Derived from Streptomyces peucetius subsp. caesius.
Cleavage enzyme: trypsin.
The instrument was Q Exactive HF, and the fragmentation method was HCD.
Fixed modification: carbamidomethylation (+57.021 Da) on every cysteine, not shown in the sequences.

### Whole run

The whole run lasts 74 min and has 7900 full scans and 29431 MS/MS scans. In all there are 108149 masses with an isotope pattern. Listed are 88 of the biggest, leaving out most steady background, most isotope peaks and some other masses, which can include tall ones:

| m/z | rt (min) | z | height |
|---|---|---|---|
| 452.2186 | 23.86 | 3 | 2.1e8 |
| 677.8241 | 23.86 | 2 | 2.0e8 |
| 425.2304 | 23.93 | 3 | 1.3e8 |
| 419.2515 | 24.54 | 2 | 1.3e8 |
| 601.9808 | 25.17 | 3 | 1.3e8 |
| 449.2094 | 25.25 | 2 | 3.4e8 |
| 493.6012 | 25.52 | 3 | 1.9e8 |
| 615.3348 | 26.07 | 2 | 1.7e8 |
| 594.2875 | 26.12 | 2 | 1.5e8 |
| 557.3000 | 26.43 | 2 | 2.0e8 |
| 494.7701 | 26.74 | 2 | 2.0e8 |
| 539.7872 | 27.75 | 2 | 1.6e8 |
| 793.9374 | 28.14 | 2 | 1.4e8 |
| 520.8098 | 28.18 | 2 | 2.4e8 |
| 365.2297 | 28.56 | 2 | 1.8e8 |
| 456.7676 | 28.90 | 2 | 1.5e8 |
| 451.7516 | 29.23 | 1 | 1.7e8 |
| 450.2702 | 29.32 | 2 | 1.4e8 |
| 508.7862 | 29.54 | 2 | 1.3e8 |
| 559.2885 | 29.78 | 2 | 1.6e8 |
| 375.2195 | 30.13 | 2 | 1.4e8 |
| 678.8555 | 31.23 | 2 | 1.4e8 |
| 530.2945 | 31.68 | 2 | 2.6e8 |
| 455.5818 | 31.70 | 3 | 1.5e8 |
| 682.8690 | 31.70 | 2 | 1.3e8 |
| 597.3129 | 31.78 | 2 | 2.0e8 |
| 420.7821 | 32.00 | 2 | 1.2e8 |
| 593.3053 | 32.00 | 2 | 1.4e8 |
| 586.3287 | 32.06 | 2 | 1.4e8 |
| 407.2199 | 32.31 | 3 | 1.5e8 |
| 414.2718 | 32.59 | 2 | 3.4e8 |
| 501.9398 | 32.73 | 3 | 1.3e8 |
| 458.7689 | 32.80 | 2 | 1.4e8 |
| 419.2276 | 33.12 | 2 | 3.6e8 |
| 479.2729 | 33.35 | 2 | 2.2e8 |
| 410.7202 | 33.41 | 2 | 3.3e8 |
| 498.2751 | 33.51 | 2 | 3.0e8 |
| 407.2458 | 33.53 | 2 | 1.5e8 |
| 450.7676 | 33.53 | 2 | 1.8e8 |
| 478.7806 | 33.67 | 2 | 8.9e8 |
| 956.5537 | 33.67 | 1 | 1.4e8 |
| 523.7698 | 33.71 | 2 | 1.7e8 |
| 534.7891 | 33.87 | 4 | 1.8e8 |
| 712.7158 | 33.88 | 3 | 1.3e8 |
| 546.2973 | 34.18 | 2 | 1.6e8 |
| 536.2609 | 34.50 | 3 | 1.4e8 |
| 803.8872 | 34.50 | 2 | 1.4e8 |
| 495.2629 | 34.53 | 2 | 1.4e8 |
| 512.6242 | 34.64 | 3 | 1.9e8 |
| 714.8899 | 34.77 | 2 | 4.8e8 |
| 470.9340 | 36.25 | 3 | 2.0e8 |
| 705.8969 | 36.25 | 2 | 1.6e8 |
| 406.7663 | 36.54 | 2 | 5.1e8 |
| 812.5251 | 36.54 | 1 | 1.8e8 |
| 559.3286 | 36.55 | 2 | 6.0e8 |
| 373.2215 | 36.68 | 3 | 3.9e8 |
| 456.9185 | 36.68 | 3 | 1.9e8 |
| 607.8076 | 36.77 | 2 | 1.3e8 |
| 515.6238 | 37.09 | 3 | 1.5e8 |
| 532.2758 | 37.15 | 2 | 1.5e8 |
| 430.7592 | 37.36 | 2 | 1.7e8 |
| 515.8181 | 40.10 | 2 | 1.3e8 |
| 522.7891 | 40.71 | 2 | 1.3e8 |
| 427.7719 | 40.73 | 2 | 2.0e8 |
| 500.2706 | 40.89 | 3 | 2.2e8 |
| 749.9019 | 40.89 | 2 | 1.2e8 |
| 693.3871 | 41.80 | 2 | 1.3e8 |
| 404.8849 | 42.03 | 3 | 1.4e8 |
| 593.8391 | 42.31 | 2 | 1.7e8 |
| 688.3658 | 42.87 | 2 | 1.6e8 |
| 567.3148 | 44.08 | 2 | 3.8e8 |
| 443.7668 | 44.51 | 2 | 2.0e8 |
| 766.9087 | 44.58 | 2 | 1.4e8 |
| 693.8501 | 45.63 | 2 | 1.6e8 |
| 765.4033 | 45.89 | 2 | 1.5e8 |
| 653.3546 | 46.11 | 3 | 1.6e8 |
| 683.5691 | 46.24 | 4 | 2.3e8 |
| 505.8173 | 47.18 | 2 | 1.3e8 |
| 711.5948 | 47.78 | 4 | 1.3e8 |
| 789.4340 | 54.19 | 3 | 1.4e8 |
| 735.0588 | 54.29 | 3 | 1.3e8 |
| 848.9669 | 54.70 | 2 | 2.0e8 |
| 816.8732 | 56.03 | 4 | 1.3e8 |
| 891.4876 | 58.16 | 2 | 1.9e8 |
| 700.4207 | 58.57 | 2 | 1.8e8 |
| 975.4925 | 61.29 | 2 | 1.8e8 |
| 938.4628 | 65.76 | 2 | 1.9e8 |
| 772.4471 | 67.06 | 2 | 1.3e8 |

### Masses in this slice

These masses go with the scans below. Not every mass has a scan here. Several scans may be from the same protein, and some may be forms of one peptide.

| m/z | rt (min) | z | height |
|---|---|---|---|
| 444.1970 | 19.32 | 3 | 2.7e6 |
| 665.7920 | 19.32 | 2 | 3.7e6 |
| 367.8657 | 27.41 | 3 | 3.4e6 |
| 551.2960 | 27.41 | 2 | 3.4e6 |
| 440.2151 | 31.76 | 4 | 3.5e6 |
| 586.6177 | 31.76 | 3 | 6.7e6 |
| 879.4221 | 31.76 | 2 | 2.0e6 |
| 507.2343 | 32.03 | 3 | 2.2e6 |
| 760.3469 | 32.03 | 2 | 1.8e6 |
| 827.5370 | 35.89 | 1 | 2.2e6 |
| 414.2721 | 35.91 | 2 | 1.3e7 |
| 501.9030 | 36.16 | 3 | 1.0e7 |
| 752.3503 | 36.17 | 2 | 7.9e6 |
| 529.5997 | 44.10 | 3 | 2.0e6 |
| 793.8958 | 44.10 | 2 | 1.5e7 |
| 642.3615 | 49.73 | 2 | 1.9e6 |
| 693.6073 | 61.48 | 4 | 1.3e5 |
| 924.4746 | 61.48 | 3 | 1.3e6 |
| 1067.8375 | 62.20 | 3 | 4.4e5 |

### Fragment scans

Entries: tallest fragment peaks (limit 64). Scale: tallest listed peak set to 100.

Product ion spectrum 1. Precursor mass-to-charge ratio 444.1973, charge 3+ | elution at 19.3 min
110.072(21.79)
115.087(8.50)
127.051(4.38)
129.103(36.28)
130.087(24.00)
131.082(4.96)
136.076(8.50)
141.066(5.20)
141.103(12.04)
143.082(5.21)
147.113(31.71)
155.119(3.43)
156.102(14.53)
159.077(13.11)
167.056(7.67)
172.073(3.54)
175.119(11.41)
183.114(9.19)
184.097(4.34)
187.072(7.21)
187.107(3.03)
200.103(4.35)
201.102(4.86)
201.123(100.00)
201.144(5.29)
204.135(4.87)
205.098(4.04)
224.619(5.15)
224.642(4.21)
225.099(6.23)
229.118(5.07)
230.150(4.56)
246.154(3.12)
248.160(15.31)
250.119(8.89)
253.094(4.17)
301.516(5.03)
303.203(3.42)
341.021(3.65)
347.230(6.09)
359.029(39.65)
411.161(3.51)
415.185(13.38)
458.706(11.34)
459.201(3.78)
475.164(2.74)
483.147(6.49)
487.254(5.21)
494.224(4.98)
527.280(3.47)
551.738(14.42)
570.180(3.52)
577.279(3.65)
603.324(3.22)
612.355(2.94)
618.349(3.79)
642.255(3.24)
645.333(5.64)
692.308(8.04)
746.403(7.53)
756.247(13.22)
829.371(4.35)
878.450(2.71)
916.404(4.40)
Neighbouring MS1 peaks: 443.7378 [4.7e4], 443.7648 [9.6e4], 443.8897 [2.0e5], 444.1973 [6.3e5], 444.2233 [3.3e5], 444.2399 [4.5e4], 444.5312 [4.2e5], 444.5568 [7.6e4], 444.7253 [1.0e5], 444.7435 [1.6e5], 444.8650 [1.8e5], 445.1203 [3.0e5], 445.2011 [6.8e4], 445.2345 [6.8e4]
Ranking:
  DIDASHDDDVTK	high, 99%
From: Multifunctional oxoglutarate decarboxylase/oxoglutarate dehydrogenase thiamine pyrophosphate-binding subunit/dihydrolipoyllysine-residue succinyltransferase subunit (OGH68_24680, A0ABY6IBF5)
Assignments:
imm(H)	110.07
y1-H2O	129.10
y1-NH3	130.09
AS-CO internal	131.08
AS-H2O internal	141.07
y1	147.11
AS internal	159.08
DA internal	187.07
a2	201.12
SH internal	225.10
b2	229.12
y2-H2O	230.15
y2	248.16
HD internal	253.09
y3	347.23
DASH internal	411.16
b4	415.19
y8 2+	458.71
HDDD internal	483.15
y9 2+	494.22
y10 2+	551.74
y5	577.28
y6	692.31
y7	829.37
y8	916.40

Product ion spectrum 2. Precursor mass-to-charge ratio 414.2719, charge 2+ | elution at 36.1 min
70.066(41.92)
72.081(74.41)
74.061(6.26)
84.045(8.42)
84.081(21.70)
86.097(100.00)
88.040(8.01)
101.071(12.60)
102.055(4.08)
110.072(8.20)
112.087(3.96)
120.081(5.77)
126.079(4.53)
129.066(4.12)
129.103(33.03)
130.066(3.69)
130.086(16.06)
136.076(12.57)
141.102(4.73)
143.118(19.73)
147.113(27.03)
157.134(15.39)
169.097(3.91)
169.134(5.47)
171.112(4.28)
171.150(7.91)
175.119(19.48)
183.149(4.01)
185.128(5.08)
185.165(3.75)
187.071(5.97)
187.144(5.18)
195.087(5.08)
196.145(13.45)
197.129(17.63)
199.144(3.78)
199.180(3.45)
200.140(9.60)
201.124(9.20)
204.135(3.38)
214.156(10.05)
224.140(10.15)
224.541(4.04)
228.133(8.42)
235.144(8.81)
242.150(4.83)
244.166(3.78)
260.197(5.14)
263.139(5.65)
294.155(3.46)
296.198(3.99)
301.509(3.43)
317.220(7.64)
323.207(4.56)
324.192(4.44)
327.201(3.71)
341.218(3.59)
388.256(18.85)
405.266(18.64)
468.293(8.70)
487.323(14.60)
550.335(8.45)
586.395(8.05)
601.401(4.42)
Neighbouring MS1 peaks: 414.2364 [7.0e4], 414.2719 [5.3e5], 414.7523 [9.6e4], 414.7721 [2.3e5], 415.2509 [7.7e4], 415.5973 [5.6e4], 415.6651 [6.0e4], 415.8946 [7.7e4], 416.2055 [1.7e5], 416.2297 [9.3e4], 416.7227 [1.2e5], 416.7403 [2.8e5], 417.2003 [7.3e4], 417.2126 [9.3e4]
Ranking:
  QLVVAGIK	high, 99%
From: Multifunctional oxoglutarate decarboxylase/oxoglutarate dehydrogenase thiamine pyrophosphate-binding subunit/dihydrolipoyllysine-residue succinyltransferase subunit (OGH68_24680, A0ABY6IBF5)
Assignments:
imm(V)	72.08
imm(Q-NH3)	84.05
imm(K-NH3)	84.08
imm(L/I)	86.10
a1	101.07
AG internal	129.07
y1-H2O	129.10
y1-NH3	130.09
VA-CO internal	143.12
y1	147.11
VA internal	171.11
VV-CO internal	171.15
VV internal	199.14
a2	214.16
b2-H2O	224.14
VAG internal	228.13
b2	242.15
y5 2+	244.17
y2	260.20
y3	317.22
b3-H2O	323.21
b3-NH3	324.19
VVAG internal	327.20
b3	341.22
y4	388.26
parent-H2O 2+	405.27
y5	487.32
b6-H2O	550.34
y6	586.40

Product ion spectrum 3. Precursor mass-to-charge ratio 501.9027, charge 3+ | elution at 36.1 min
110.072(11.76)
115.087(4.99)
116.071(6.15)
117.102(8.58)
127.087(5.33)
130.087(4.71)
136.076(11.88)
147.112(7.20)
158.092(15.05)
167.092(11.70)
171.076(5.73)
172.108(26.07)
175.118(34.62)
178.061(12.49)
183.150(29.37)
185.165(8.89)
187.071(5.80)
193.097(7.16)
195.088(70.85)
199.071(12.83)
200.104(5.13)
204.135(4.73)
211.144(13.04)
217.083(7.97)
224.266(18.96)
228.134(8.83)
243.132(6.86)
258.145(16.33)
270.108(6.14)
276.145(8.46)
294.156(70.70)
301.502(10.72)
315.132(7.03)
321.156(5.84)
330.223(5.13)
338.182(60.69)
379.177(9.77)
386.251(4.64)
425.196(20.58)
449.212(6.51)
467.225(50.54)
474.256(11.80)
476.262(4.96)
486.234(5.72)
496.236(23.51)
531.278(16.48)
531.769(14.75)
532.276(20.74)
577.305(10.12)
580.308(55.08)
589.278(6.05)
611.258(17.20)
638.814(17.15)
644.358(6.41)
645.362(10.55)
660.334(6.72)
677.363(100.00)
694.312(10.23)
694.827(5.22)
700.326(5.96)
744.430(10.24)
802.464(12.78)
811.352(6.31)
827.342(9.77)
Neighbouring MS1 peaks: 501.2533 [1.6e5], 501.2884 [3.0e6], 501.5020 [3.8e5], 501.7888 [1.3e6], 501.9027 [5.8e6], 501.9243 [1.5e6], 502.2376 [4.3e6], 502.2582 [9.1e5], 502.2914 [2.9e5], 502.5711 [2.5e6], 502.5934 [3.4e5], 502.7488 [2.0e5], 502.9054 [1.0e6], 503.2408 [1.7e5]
Ranking:
  GHVMADTDPLEYR	high, 99%
From: Multifunctional oxoglutarate decarboxylase/oxoglutarate dehydrogenase thiamine pyrophosphate-binding subunit/dihydrolipoyllysine-residue succinyltransferase subunit (OGH68_24680, A0ABY6IBF5)
Assignments:
imm(H)	110.07
imm(Y)	136.08
y1-NH3	158.09
a2	167.09
y1	175.12
PL-CO internal	183.15
AD internal	187.07
b2	195.09
DT-H2O internal	199.07
PL internal	211.14
DT internal	217.08
LE internal	243.13
b3-H2O	276.15
b3	294.16
y2-NH3	321.16
y2	338.18
b4	425.20
y3-H2O	449.21
y3	467.23
b5	496.24
y4	580.31
b6	611.26
y5-NH3	660.33
y5	677.36
b8	827.34

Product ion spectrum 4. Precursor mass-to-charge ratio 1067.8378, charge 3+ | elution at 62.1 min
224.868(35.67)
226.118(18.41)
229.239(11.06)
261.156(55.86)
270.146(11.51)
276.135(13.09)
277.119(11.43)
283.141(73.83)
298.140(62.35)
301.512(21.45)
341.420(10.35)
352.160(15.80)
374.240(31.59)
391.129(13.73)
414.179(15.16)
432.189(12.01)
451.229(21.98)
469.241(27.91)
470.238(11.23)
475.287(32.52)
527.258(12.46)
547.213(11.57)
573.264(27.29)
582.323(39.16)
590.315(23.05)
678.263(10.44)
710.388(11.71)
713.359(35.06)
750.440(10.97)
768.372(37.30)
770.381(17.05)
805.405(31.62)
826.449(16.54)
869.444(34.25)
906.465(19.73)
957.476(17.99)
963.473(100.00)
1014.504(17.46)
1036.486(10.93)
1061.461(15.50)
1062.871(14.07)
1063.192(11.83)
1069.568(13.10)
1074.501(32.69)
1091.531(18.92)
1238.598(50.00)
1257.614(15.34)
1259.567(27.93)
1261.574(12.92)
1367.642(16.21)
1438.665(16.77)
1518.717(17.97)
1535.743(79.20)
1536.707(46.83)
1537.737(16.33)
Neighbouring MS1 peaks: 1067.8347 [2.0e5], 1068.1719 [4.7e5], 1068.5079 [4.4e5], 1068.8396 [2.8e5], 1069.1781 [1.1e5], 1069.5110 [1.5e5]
Ranking:
  LMPGQSVIMGVGSMDYPAEFQGTSQDTLNK	high, 99%
From: Multifunctional oxoglutarate decarboxylase/oxoglutarate dehydrogenase thiamine pyrophosphate-binding subunit/dihydrolipoyllysine-residue succinyltransferase subunit (OGH68_24680, A0ABY6IBF5)
Assignments:
y2	261.16
FQ internal	276.14
EF internal	277.12
PGQ internal	283.14
PAE internal	298.14
y3	374.24
GSMD internal	391.13
MPGQ internal	414.18
PGQSV internal	469.24
y4	475.29
b5	527.26
PAEFQ internal	573.26
PGQSVI internal	582.32
y5	590.32
b7	713.36
y14 2+	768.37
y7	805.41
b8	826.45
y9	963.47
b10	1014.50
y10-NH3	1074.50
y10	1091.53
y11	1238.60
y12	1367.64
y13	1438.67
y14-NH3	1518.72
y14	1535.74

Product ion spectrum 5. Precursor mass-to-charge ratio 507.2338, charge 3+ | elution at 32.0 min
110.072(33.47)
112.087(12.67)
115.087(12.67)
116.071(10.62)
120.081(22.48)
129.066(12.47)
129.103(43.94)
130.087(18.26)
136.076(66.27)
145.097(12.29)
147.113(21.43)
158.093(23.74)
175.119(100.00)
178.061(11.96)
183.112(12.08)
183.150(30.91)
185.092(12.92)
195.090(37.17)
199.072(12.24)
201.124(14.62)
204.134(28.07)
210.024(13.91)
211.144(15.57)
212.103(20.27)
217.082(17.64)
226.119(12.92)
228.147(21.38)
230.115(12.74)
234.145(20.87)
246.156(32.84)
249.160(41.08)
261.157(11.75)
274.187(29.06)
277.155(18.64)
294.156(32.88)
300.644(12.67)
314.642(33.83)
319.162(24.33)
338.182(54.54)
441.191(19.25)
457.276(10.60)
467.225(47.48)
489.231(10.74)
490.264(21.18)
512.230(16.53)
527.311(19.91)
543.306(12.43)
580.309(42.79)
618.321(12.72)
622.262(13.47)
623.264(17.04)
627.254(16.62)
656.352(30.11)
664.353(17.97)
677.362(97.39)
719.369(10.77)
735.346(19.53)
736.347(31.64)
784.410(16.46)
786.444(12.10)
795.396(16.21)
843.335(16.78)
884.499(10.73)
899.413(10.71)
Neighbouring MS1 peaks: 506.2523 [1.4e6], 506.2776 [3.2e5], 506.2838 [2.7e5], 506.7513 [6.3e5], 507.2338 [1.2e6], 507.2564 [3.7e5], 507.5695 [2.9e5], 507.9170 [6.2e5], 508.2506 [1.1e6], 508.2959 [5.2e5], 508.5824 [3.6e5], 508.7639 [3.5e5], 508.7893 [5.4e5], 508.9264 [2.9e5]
Compared with scan 3, the neutral mass is about 15.99 Da heavier. Shared peaks include that scan's b2, b3, y1, y2, y3, y4 and y5. Shifted by that mass: that scan's b4 to 441.19, b5 to 512.23, b6 to 627.25, b8 to 843.34.
Ranking:
  GHVM(+15.99)ADTDPLEYR	high, 99%
From: Multifunctional oxoglutarate decarboxylase/oxoglutarate dehydrogenase thiamine pyrophosphate-binding subunit/dihydrolipoyllysine-residue succinyltransferase subunit (OGH68_24680, A0ABY6IBF5)
Assignments:
imm(H)	110.07
imm(R-NH3)	112.09
imm(Y)	136.08
y1-NH3	158.09
y1	175.12
b2	195.09
b3	294.16
y2	338.18
b4	441.19
y3	467.23
b5	512.23
y4	580.31
b6	627.25
y5	677.36
b8	843.34

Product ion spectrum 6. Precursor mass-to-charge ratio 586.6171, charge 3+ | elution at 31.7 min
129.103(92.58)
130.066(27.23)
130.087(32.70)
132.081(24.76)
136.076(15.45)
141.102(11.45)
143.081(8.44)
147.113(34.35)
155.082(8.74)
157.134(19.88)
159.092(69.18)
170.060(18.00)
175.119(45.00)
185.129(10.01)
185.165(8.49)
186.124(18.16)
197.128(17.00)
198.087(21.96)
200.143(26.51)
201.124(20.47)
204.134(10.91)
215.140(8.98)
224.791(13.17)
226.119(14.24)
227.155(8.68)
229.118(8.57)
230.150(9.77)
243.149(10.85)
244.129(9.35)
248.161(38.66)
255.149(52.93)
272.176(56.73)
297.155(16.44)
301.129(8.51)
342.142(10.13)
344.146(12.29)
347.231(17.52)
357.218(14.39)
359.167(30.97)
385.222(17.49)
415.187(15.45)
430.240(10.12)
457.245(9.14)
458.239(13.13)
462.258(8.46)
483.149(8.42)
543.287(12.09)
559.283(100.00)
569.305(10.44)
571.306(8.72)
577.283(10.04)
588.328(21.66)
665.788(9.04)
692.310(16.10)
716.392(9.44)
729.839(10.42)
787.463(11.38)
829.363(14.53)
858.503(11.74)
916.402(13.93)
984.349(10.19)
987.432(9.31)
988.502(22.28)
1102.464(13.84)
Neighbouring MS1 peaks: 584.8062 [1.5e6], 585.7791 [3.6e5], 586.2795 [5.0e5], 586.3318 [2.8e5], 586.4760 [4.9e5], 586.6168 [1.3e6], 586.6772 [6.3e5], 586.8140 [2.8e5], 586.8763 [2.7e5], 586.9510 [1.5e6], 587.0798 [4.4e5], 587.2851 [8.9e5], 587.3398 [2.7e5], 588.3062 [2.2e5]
Against scan 1, the neutral mass is about 427.26 Da heavier. The peaks in common include that scan's y1, y2, y3, y5, y6, y7 and y8.
Ranking:
  WLKDIDASHDDDVTK	high, 99%
From: Multifunctional oxoglutarate decarboxylase/oxoglutarate dehydrogenase thiamine pyrophosphate-binding subunit/dihydrolipoyllysine-residue succinyltransferase subunit (OGH68_24680, A0ABY6IBF5)
Assignments:
y1-H2O	129.10
y1-NH3	130.09
y1	147.11
imm(W)	159.09
y2-H2O	230.15
y2	248.16
a2	272.18
DID internal	344.15
y3	347.23
y7 2+	415.19
y4	462.26
HDDD internal	483.15
b4	543.29
y5	577.28
y12 2+	665.79
y6	692.31
y13 2+	729.84
y7	829.36
y8	916.40
y9	987.43
y10	1102.46

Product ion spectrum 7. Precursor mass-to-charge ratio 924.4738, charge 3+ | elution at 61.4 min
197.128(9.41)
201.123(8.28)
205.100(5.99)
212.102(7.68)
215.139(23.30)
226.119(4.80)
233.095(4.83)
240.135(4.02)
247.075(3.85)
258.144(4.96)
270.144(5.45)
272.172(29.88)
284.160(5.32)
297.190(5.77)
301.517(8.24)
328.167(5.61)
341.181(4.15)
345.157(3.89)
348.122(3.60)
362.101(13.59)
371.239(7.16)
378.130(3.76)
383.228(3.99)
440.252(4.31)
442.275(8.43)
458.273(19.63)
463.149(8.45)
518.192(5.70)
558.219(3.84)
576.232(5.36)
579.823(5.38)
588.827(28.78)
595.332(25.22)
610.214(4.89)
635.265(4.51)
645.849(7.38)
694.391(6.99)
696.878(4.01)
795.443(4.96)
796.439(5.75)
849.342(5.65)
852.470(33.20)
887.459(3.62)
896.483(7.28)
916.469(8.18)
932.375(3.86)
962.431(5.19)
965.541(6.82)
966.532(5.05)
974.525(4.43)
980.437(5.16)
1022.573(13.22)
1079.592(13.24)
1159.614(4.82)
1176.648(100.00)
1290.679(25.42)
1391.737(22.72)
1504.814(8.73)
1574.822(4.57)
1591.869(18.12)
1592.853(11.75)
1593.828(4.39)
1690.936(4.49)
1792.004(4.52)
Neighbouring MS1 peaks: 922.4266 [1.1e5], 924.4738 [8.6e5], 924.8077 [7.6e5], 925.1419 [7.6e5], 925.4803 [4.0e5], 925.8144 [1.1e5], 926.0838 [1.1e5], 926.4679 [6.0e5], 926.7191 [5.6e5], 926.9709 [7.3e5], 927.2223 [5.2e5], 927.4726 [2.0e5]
Ranking:
  LTMDDFTGVTVSLTNPGGLGTVHSVPR	high, 99%
From: Multifunctional oxoglutarate decarboxylase/oxoglutarate dehydrogenase thiamine pyrophosphate-binding subunit/dihydrolipoyllysine-residue succinyltransferase subunit (OGH68_24680, A0ABY6IBF5)
Assignments:
b2-H2O	197.13
VT internal	201.12
TM-CO internal	205.10
NP internal	212.10
b2	215.14
TM internal	233.10
TGV-H2O internal	240.14
MD internal	247.08
TGV internal	258.14
y2	272.17
SVP internal	284.16
b3-H2O	328.17
TMD internal	348.12
MDD internal	362.10
y3	371.24
DDF internal	378.13
y4	458.27
TMDD internal	463.15
b5-H2O	558.22
b5	576.23
y12-H2O 2+	579.82
y12 2+	588.83
y5	595.33
y13 2+	645.85
y6	694.39
y7	795.44
y16 2+	796.44
y8	852.47
y18 2+	896.48
b9-H2O	962.43
y9	965.54
y20 2+	974.53
b9	980.44
y10	1022.57
y11	1079.59
y12-NH3	1159.61
y12	1176.65
y13	1290.68
y14	1391.74
y15	1504.81
y16-NH3	1574.82
y16	1591.87
y17	1690.94
y18	1792.00

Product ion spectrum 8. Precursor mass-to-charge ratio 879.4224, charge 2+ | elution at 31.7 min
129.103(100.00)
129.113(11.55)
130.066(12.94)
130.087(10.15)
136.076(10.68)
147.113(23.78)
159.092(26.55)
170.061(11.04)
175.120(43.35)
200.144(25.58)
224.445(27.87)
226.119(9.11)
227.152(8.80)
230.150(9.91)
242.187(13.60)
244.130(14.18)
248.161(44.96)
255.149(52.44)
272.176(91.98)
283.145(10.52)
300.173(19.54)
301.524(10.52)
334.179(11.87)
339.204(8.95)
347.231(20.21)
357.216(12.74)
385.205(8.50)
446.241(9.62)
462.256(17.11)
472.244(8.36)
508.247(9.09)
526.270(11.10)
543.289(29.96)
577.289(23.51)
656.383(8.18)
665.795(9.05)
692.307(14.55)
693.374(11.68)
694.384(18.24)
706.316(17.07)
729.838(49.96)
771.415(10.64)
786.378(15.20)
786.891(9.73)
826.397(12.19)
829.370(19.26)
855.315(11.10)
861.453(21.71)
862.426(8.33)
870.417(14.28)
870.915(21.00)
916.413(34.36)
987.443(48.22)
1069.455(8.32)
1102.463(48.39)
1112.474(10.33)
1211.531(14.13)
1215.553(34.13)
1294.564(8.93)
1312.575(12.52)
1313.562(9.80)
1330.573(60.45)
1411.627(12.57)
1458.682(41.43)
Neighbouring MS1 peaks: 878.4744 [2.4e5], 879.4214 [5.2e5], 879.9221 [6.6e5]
Same neutral mass as scan 6, in a different charge state and at about the same time. The peaks in common include scan 6's y5, y6, y7, y8, y9, y10, y12 2+ and y13 2+.
Ranking:
  WLKDIDASHDDDVTK	high, 99%
From: Multifunctional oxoglutarate decarboxylase/oxoglutarate dehydrogenase thiamine pyrophosphate-binding subunit/dihydrolipoyllysine-residue succinyltransferase subunit (OGH68_24680, A0ABY6IBF5)
Assignments:
y1-H2O	129.10
y1-NH3	130.09
y1	147.11
imm(W)	159.09
y2-H2O	230.15
LK internal	242.19
KD internal	244.13
y2	248.16
a2	272.18
b2	300.17
y3	347.23
LKD internal	357.22
y4	462.26
KDID internal	472.24
b4-NH3	526.27
b4	543.29
y5	577.29
b5	656.38
y12 2+	665.80
y6	692.31
b12 2+	706.32
y13 2+	729.84
b6	771.42
y14 2+	786.38
y7	829.37
parent-H2O 2+	870.42
parent-NH3 2+	870.92
y8	916.41
y9	987.44
y10	1102.46
y11	1215.55
y12-H2O	1312.58
y12-NH3	1313.56
y12	1330.57
b12	1411.63
y13	1458.68

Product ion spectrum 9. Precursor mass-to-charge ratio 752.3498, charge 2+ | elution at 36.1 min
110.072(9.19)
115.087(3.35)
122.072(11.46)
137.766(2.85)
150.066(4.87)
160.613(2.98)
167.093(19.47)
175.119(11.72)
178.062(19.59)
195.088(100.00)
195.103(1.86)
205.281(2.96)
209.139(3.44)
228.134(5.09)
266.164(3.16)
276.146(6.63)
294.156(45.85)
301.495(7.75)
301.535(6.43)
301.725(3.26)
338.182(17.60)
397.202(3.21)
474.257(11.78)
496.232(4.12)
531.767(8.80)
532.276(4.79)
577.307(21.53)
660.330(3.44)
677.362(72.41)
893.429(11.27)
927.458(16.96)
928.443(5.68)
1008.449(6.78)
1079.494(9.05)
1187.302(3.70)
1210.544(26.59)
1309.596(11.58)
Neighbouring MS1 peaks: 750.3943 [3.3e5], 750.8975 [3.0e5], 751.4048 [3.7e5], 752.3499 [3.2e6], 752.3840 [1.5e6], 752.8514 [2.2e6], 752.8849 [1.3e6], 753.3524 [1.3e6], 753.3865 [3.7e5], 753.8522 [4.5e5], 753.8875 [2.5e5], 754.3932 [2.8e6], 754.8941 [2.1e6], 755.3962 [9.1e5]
Same neutral mass as scan 3, in a different charge state and at about the same time. The peaks in common include that scan's b2, b3, b5, y1, y2 and y5.
Ranking:
  GHVMADTDPLEYR	high, 99%
From: Multifunctional oxoglutarate decarboxylase/oxoglutarate dehydrogenase thiamine pyrophosphate-binding subunit/dihydrolipoyllysine-residue succinyltransferase subunit (OGH68_24680, A0ABY6IBF5)
Assignments:
imm(H)	110.07
a2	167.09
y1	175.12
b2	195.09
a3	266.16
b3-H2O	276.15
b3	294.16
y2	338.18
b5	496.23
y5-NH3	660.33
y5	677.36
y7	893.43
y8	1008.45
y9	1079.49
y10	1210.54
y11	1309.60

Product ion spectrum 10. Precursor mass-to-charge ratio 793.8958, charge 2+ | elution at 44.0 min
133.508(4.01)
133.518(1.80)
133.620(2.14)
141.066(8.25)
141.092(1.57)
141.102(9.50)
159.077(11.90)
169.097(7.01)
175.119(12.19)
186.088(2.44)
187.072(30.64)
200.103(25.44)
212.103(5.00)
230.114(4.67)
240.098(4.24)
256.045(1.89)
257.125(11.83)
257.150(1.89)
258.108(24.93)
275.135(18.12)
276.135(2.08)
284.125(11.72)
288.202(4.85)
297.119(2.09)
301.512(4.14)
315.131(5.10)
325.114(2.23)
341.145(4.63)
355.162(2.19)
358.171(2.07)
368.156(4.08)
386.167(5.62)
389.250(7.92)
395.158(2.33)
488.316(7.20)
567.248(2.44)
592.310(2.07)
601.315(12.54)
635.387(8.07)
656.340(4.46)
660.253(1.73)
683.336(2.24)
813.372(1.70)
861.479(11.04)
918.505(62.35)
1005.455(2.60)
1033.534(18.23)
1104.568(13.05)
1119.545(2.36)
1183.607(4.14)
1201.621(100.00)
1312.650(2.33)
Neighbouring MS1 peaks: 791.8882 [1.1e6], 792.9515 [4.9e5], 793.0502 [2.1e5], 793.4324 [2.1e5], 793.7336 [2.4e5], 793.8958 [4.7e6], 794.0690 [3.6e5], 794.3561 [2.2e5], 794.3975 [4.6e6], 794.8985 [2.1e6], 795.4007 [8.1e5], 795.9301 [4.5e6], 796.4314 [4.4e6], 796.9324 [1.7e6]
Ranking:
  ADAQPADGPEFVTLR	high, 99%
From: Multifunctional oxoglutarate decarboxylase/oxoglutarate dehydrogenase thiamine pyrophosphate-binding subunit/dihydrolipoyllysine-residue succinyltransferase subunit (OGH68_24680, A0ABY6IBF5)
Assignments:
PA-CO internal	141.10
a2	159.08
PA internal	169.10
y1	175.12
b2	187.07
AQ internal	200.10
a3	230.11
b3-H2O	240.10
b3	258.11
PAD internal	284.13
y2	288.20
DAQ internal	315.13
PADG internal	341.15
a4	358.17
b4-H2O	368.16
b4	386.17
y3	389.25
y4	488.32
y11-H2O 2+	592.31
y11 2+	601.32
y5	635.39
y12-H2O 2+	656.34
y7	861.48
y8	918.51
y9	1033.53
y10	1104.57
y11-H2O	1183.61
y11	1201.62
y12-NH3	1312.65

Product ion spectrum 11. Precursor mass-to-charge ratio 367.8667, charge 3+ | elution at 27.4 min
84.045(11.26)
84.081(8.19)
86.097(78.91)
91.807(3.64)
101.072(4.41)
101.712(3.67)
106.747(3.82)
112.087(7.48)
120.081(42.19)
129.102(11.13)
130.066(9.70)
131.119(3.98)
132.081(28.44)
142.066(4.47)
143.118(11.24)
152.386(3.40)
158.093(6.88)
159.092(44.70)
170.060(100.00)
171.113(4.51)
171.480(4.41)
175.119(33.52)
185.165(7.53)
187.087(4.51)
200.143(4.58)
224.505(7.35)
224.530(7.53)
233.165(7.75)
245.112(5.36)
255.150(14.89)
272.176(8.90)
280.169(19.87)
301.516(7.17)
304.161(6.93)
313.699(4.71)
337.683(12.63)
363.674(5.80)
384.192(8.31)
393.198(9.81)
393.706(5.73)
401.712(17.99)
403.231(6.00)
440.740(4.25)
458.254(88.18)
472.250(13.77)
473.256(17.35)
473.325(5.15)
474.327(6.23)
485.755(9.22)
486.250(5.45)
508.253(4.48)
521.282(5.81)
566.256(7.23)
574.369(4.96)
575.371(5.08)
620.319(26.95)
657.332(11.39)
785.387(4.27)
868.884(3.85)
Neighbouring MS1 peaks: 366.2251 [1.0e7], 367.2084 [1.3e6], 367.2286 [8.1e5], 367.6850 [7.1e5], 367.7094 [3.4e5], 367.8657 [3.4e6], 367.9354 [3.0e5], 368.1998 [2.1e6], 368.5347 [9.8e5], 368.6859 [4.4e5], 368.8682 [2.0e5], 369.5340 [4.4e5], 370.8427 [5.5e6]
Ranking:
  WLQDRVER	high, 99%
From: Multifunctional oxoglutarate decarboxylase/oxoglutarate dehydrogenase thiamine pyrophosphate-binding subunit/dihydrolipoyllysine-residue succinyltransferase subunit (OGH68_24680, A0ABY6IBF5)
Assignments:
imm(E-H2O)	84.05
imm(L/I)	86.10
imm(Q)	101.07
imm(R-NH3)	112.09
y1-NH3	158.09
imm(W)	159.09
y1	175.12
a2	272.18
y4 2+	280.17
y2	304.16
y5 2+	337.68
y6-NH3 2+	393.20
y6 2+	401.71
y3	403.23
y7 2+	458.25
y5-NH3	657.33
y6-NH3	785.39

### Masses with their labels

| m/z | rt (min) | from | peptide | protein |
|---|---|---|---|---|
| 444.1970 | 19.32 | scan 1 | DIDASHDDDVTK | Multifunctional oxoglutarate decarboxylase/oxoglutarate dehydrogenase thiamine pyrophosphate-binding subunit/dihydrolipoyllysine-residue succinyltransferase subunit (A0ABY6IBF5) |
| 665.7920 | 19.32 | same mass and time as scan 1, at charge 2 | DIDASHDDDVTK | Multifunctional oxoglutarate decarboxylase/oxoglutarate dehydrogenase thiamine pyrophosphate-binding subunit/dihydrolipoyllysine-residue succinyltransferase subunit (A0ABY6IBF5) |
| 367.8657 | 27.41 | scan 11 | WLQDRVER | Multifunctional oxoglutarate decarboxylase/oxoglutarate dehydrogenase thiamine pyrophosphate-binding subunit/dihydrolipoyllysine-residue succinyltransferase subunit (A0ABY6IBF5) |
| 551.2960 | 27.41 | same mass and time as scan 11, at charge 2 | WLQDRVER | Multifunctional oxoglutarate decarboxylase/oxoglutarate dehydrogenase thiamine pyrophosphate-binding subunit/dihydrolipoyllysine-residue succinyltransferase subunit (A0ABY6IBF5) |
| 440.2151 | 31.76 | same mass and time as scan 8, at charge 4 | WLKDIDASHDDDVTK | Multifunctional oxoglutarate decarboxylase/oxoglutarate dehydrogenase thiamine pyrophosphate-binding subunit/dihydrolipoyllysine-residue succinyltransferase subunit (A0ABY6IBF5) |
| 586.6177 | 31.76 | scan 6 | WLKDIDASHDDDVTK | Multifunctional oxoglutarate decarboxylase/oxoglutarate dehydrogenase thiamine pyrophosphate-binding subunit/dihydrolipoyllysine-residue succinyltransferase subunit (A0ABY6IBF5) |
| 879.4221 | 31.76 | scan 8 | WLKDIDASHDDDVTK | Multifunctional oxoglutarate decarboxylase/oxoglutarate dehydrogenase thiamine pyrophosphate-binding subunit/dihydrolipoyllysine-residue succinyltransferase subunit (A0ABY6IBF5) |
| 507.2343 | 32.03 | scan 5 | GHVM(+15.99)ADTDPLEYR | Multifunctional oxoglutarate decarboxylase/oxoglutarate dehydrogenase thiamine pyrophosphate-binding subunit/dihydrolipoyllysine-residue succinyltransferase subunit (A0ABY6IBF5) |
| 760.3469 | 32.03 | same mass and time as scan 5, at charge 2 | GHVM(+15.99)ADTDPLEYR | Multifunctional oxoglutarate decarboxylase/oxoglutarate dehydrogenase thiamine pyrophosphate-binding subunit/dihydrolipoyllysine-residue succinyltransferase subunit (A0ABY6IBF5) |
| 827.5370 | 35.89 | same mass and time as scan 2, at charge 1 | QLVVAGIK | Multifunctional oxoglutarate decarboxylase/oxoglutarate dehydrogenase thiamine pyrophosphate-binding subunit/dihydrolipoyllysine-residue succinyltransferase subunit (A0ABY6IBF5) |
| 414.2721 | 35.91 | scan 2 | QLVVAGIK | Multifunctional oxoglutarate decarboxylase/oxoglutarate dehydrogenase thiamine pyrophosphate-binding subunit/dihydrolipoyllysine-residue succinyltransferase subunit (A0ABY6IBF5) |
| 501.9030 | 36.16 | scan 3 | GHVMADTDPLEYR | Multifunctional oxoglutarate decarboxylase/oxoglutarate dehydrogenase thiamine pyrophosphate-binding subunit/dihydrolipoyllysine-residue succinyltransferase subunit (A0ABY6IBF5) |
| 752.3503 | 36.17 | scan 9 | GHVMADTDPLEYR | Multifunctional oxoglutarate decarboxylase/oxoglutarate dehydrogenase thiamine pyrophosphate-binding subunit/dihydrolipoyllysine-residue succinyltransferase subunit (A0ABY6IBF5) |
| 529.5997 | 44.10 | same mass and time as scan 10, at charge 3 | ADAQPADGPEFVTLR | Multifunctional oxoglutarate decarboxylase/oxoglutarate dehydrogenase thiamine pyrophosphate-binding subunit/dihydrolipoyllysine-residue succinyltransferase subunit (A0ABY6IBF5) |
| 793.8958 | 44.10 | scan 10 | ADAQPADGPEFVTLR | Multifunctional oxoglutarate decarboxylase/oxoglutarate dehydrogenase thiamine pyrophosphate-binding subunit/dihydrolipoyllysine-residue succinyltransferase subunit (A0ABY6IBF5) |
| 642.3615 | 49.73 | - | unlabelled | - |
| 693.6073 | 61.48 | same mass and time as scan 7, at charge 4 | LTMDDFTGVTVSLTNPGGLGTVHSVPR | Multifunctional oxoglutarate decarboxylase/oxoglutarate dehydrogenase thiamine pyrophosphate-binding subunit/dihydrolipoyllysine-residue succinyltransferase subunit (A0ABY6IBF5) |
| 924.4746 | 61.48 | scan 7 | LTMDDFTGVTVSLTNPGGLGTVHSVPR | Multifunctional oxoglutarate decarboxylase/oxoglutarate dehydrogenase thiamine pyrophosphate-binding subunit/dihydrolipoyllysine-residue succinyltransferase subunit (A0ABY6IBF5) |
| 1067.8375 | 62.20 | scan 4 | LMPGQSVIMGVGSMDYPAEFQGTSQDTLNK | Multifunctional oxoglutarate decarboxylase/oxoglutarate dehydrogenase thiamine pyrophosphate-binding subunit/dihydrolipoyllysine-residue succinyltransferase subunit (A0ABY6IBF5) |

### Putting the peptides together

- Scans 1, 2, 3, 4, 5, 6, 7, 8, 9, 10 and 11: 8 peptides of Multifunctional oxoglutarate decarboxylase/oxoglutarate dehydrogenase thiamine pyrophosphate-binding subunit/dihydrolipoyllysine-residue succinyltransferase subunit (OGH68_24680, A0ABY6IBF5). These scans cover residues 134-148, 252-259, 285-341, 398-412, 427-439 and 505-512 of its 1261 residues.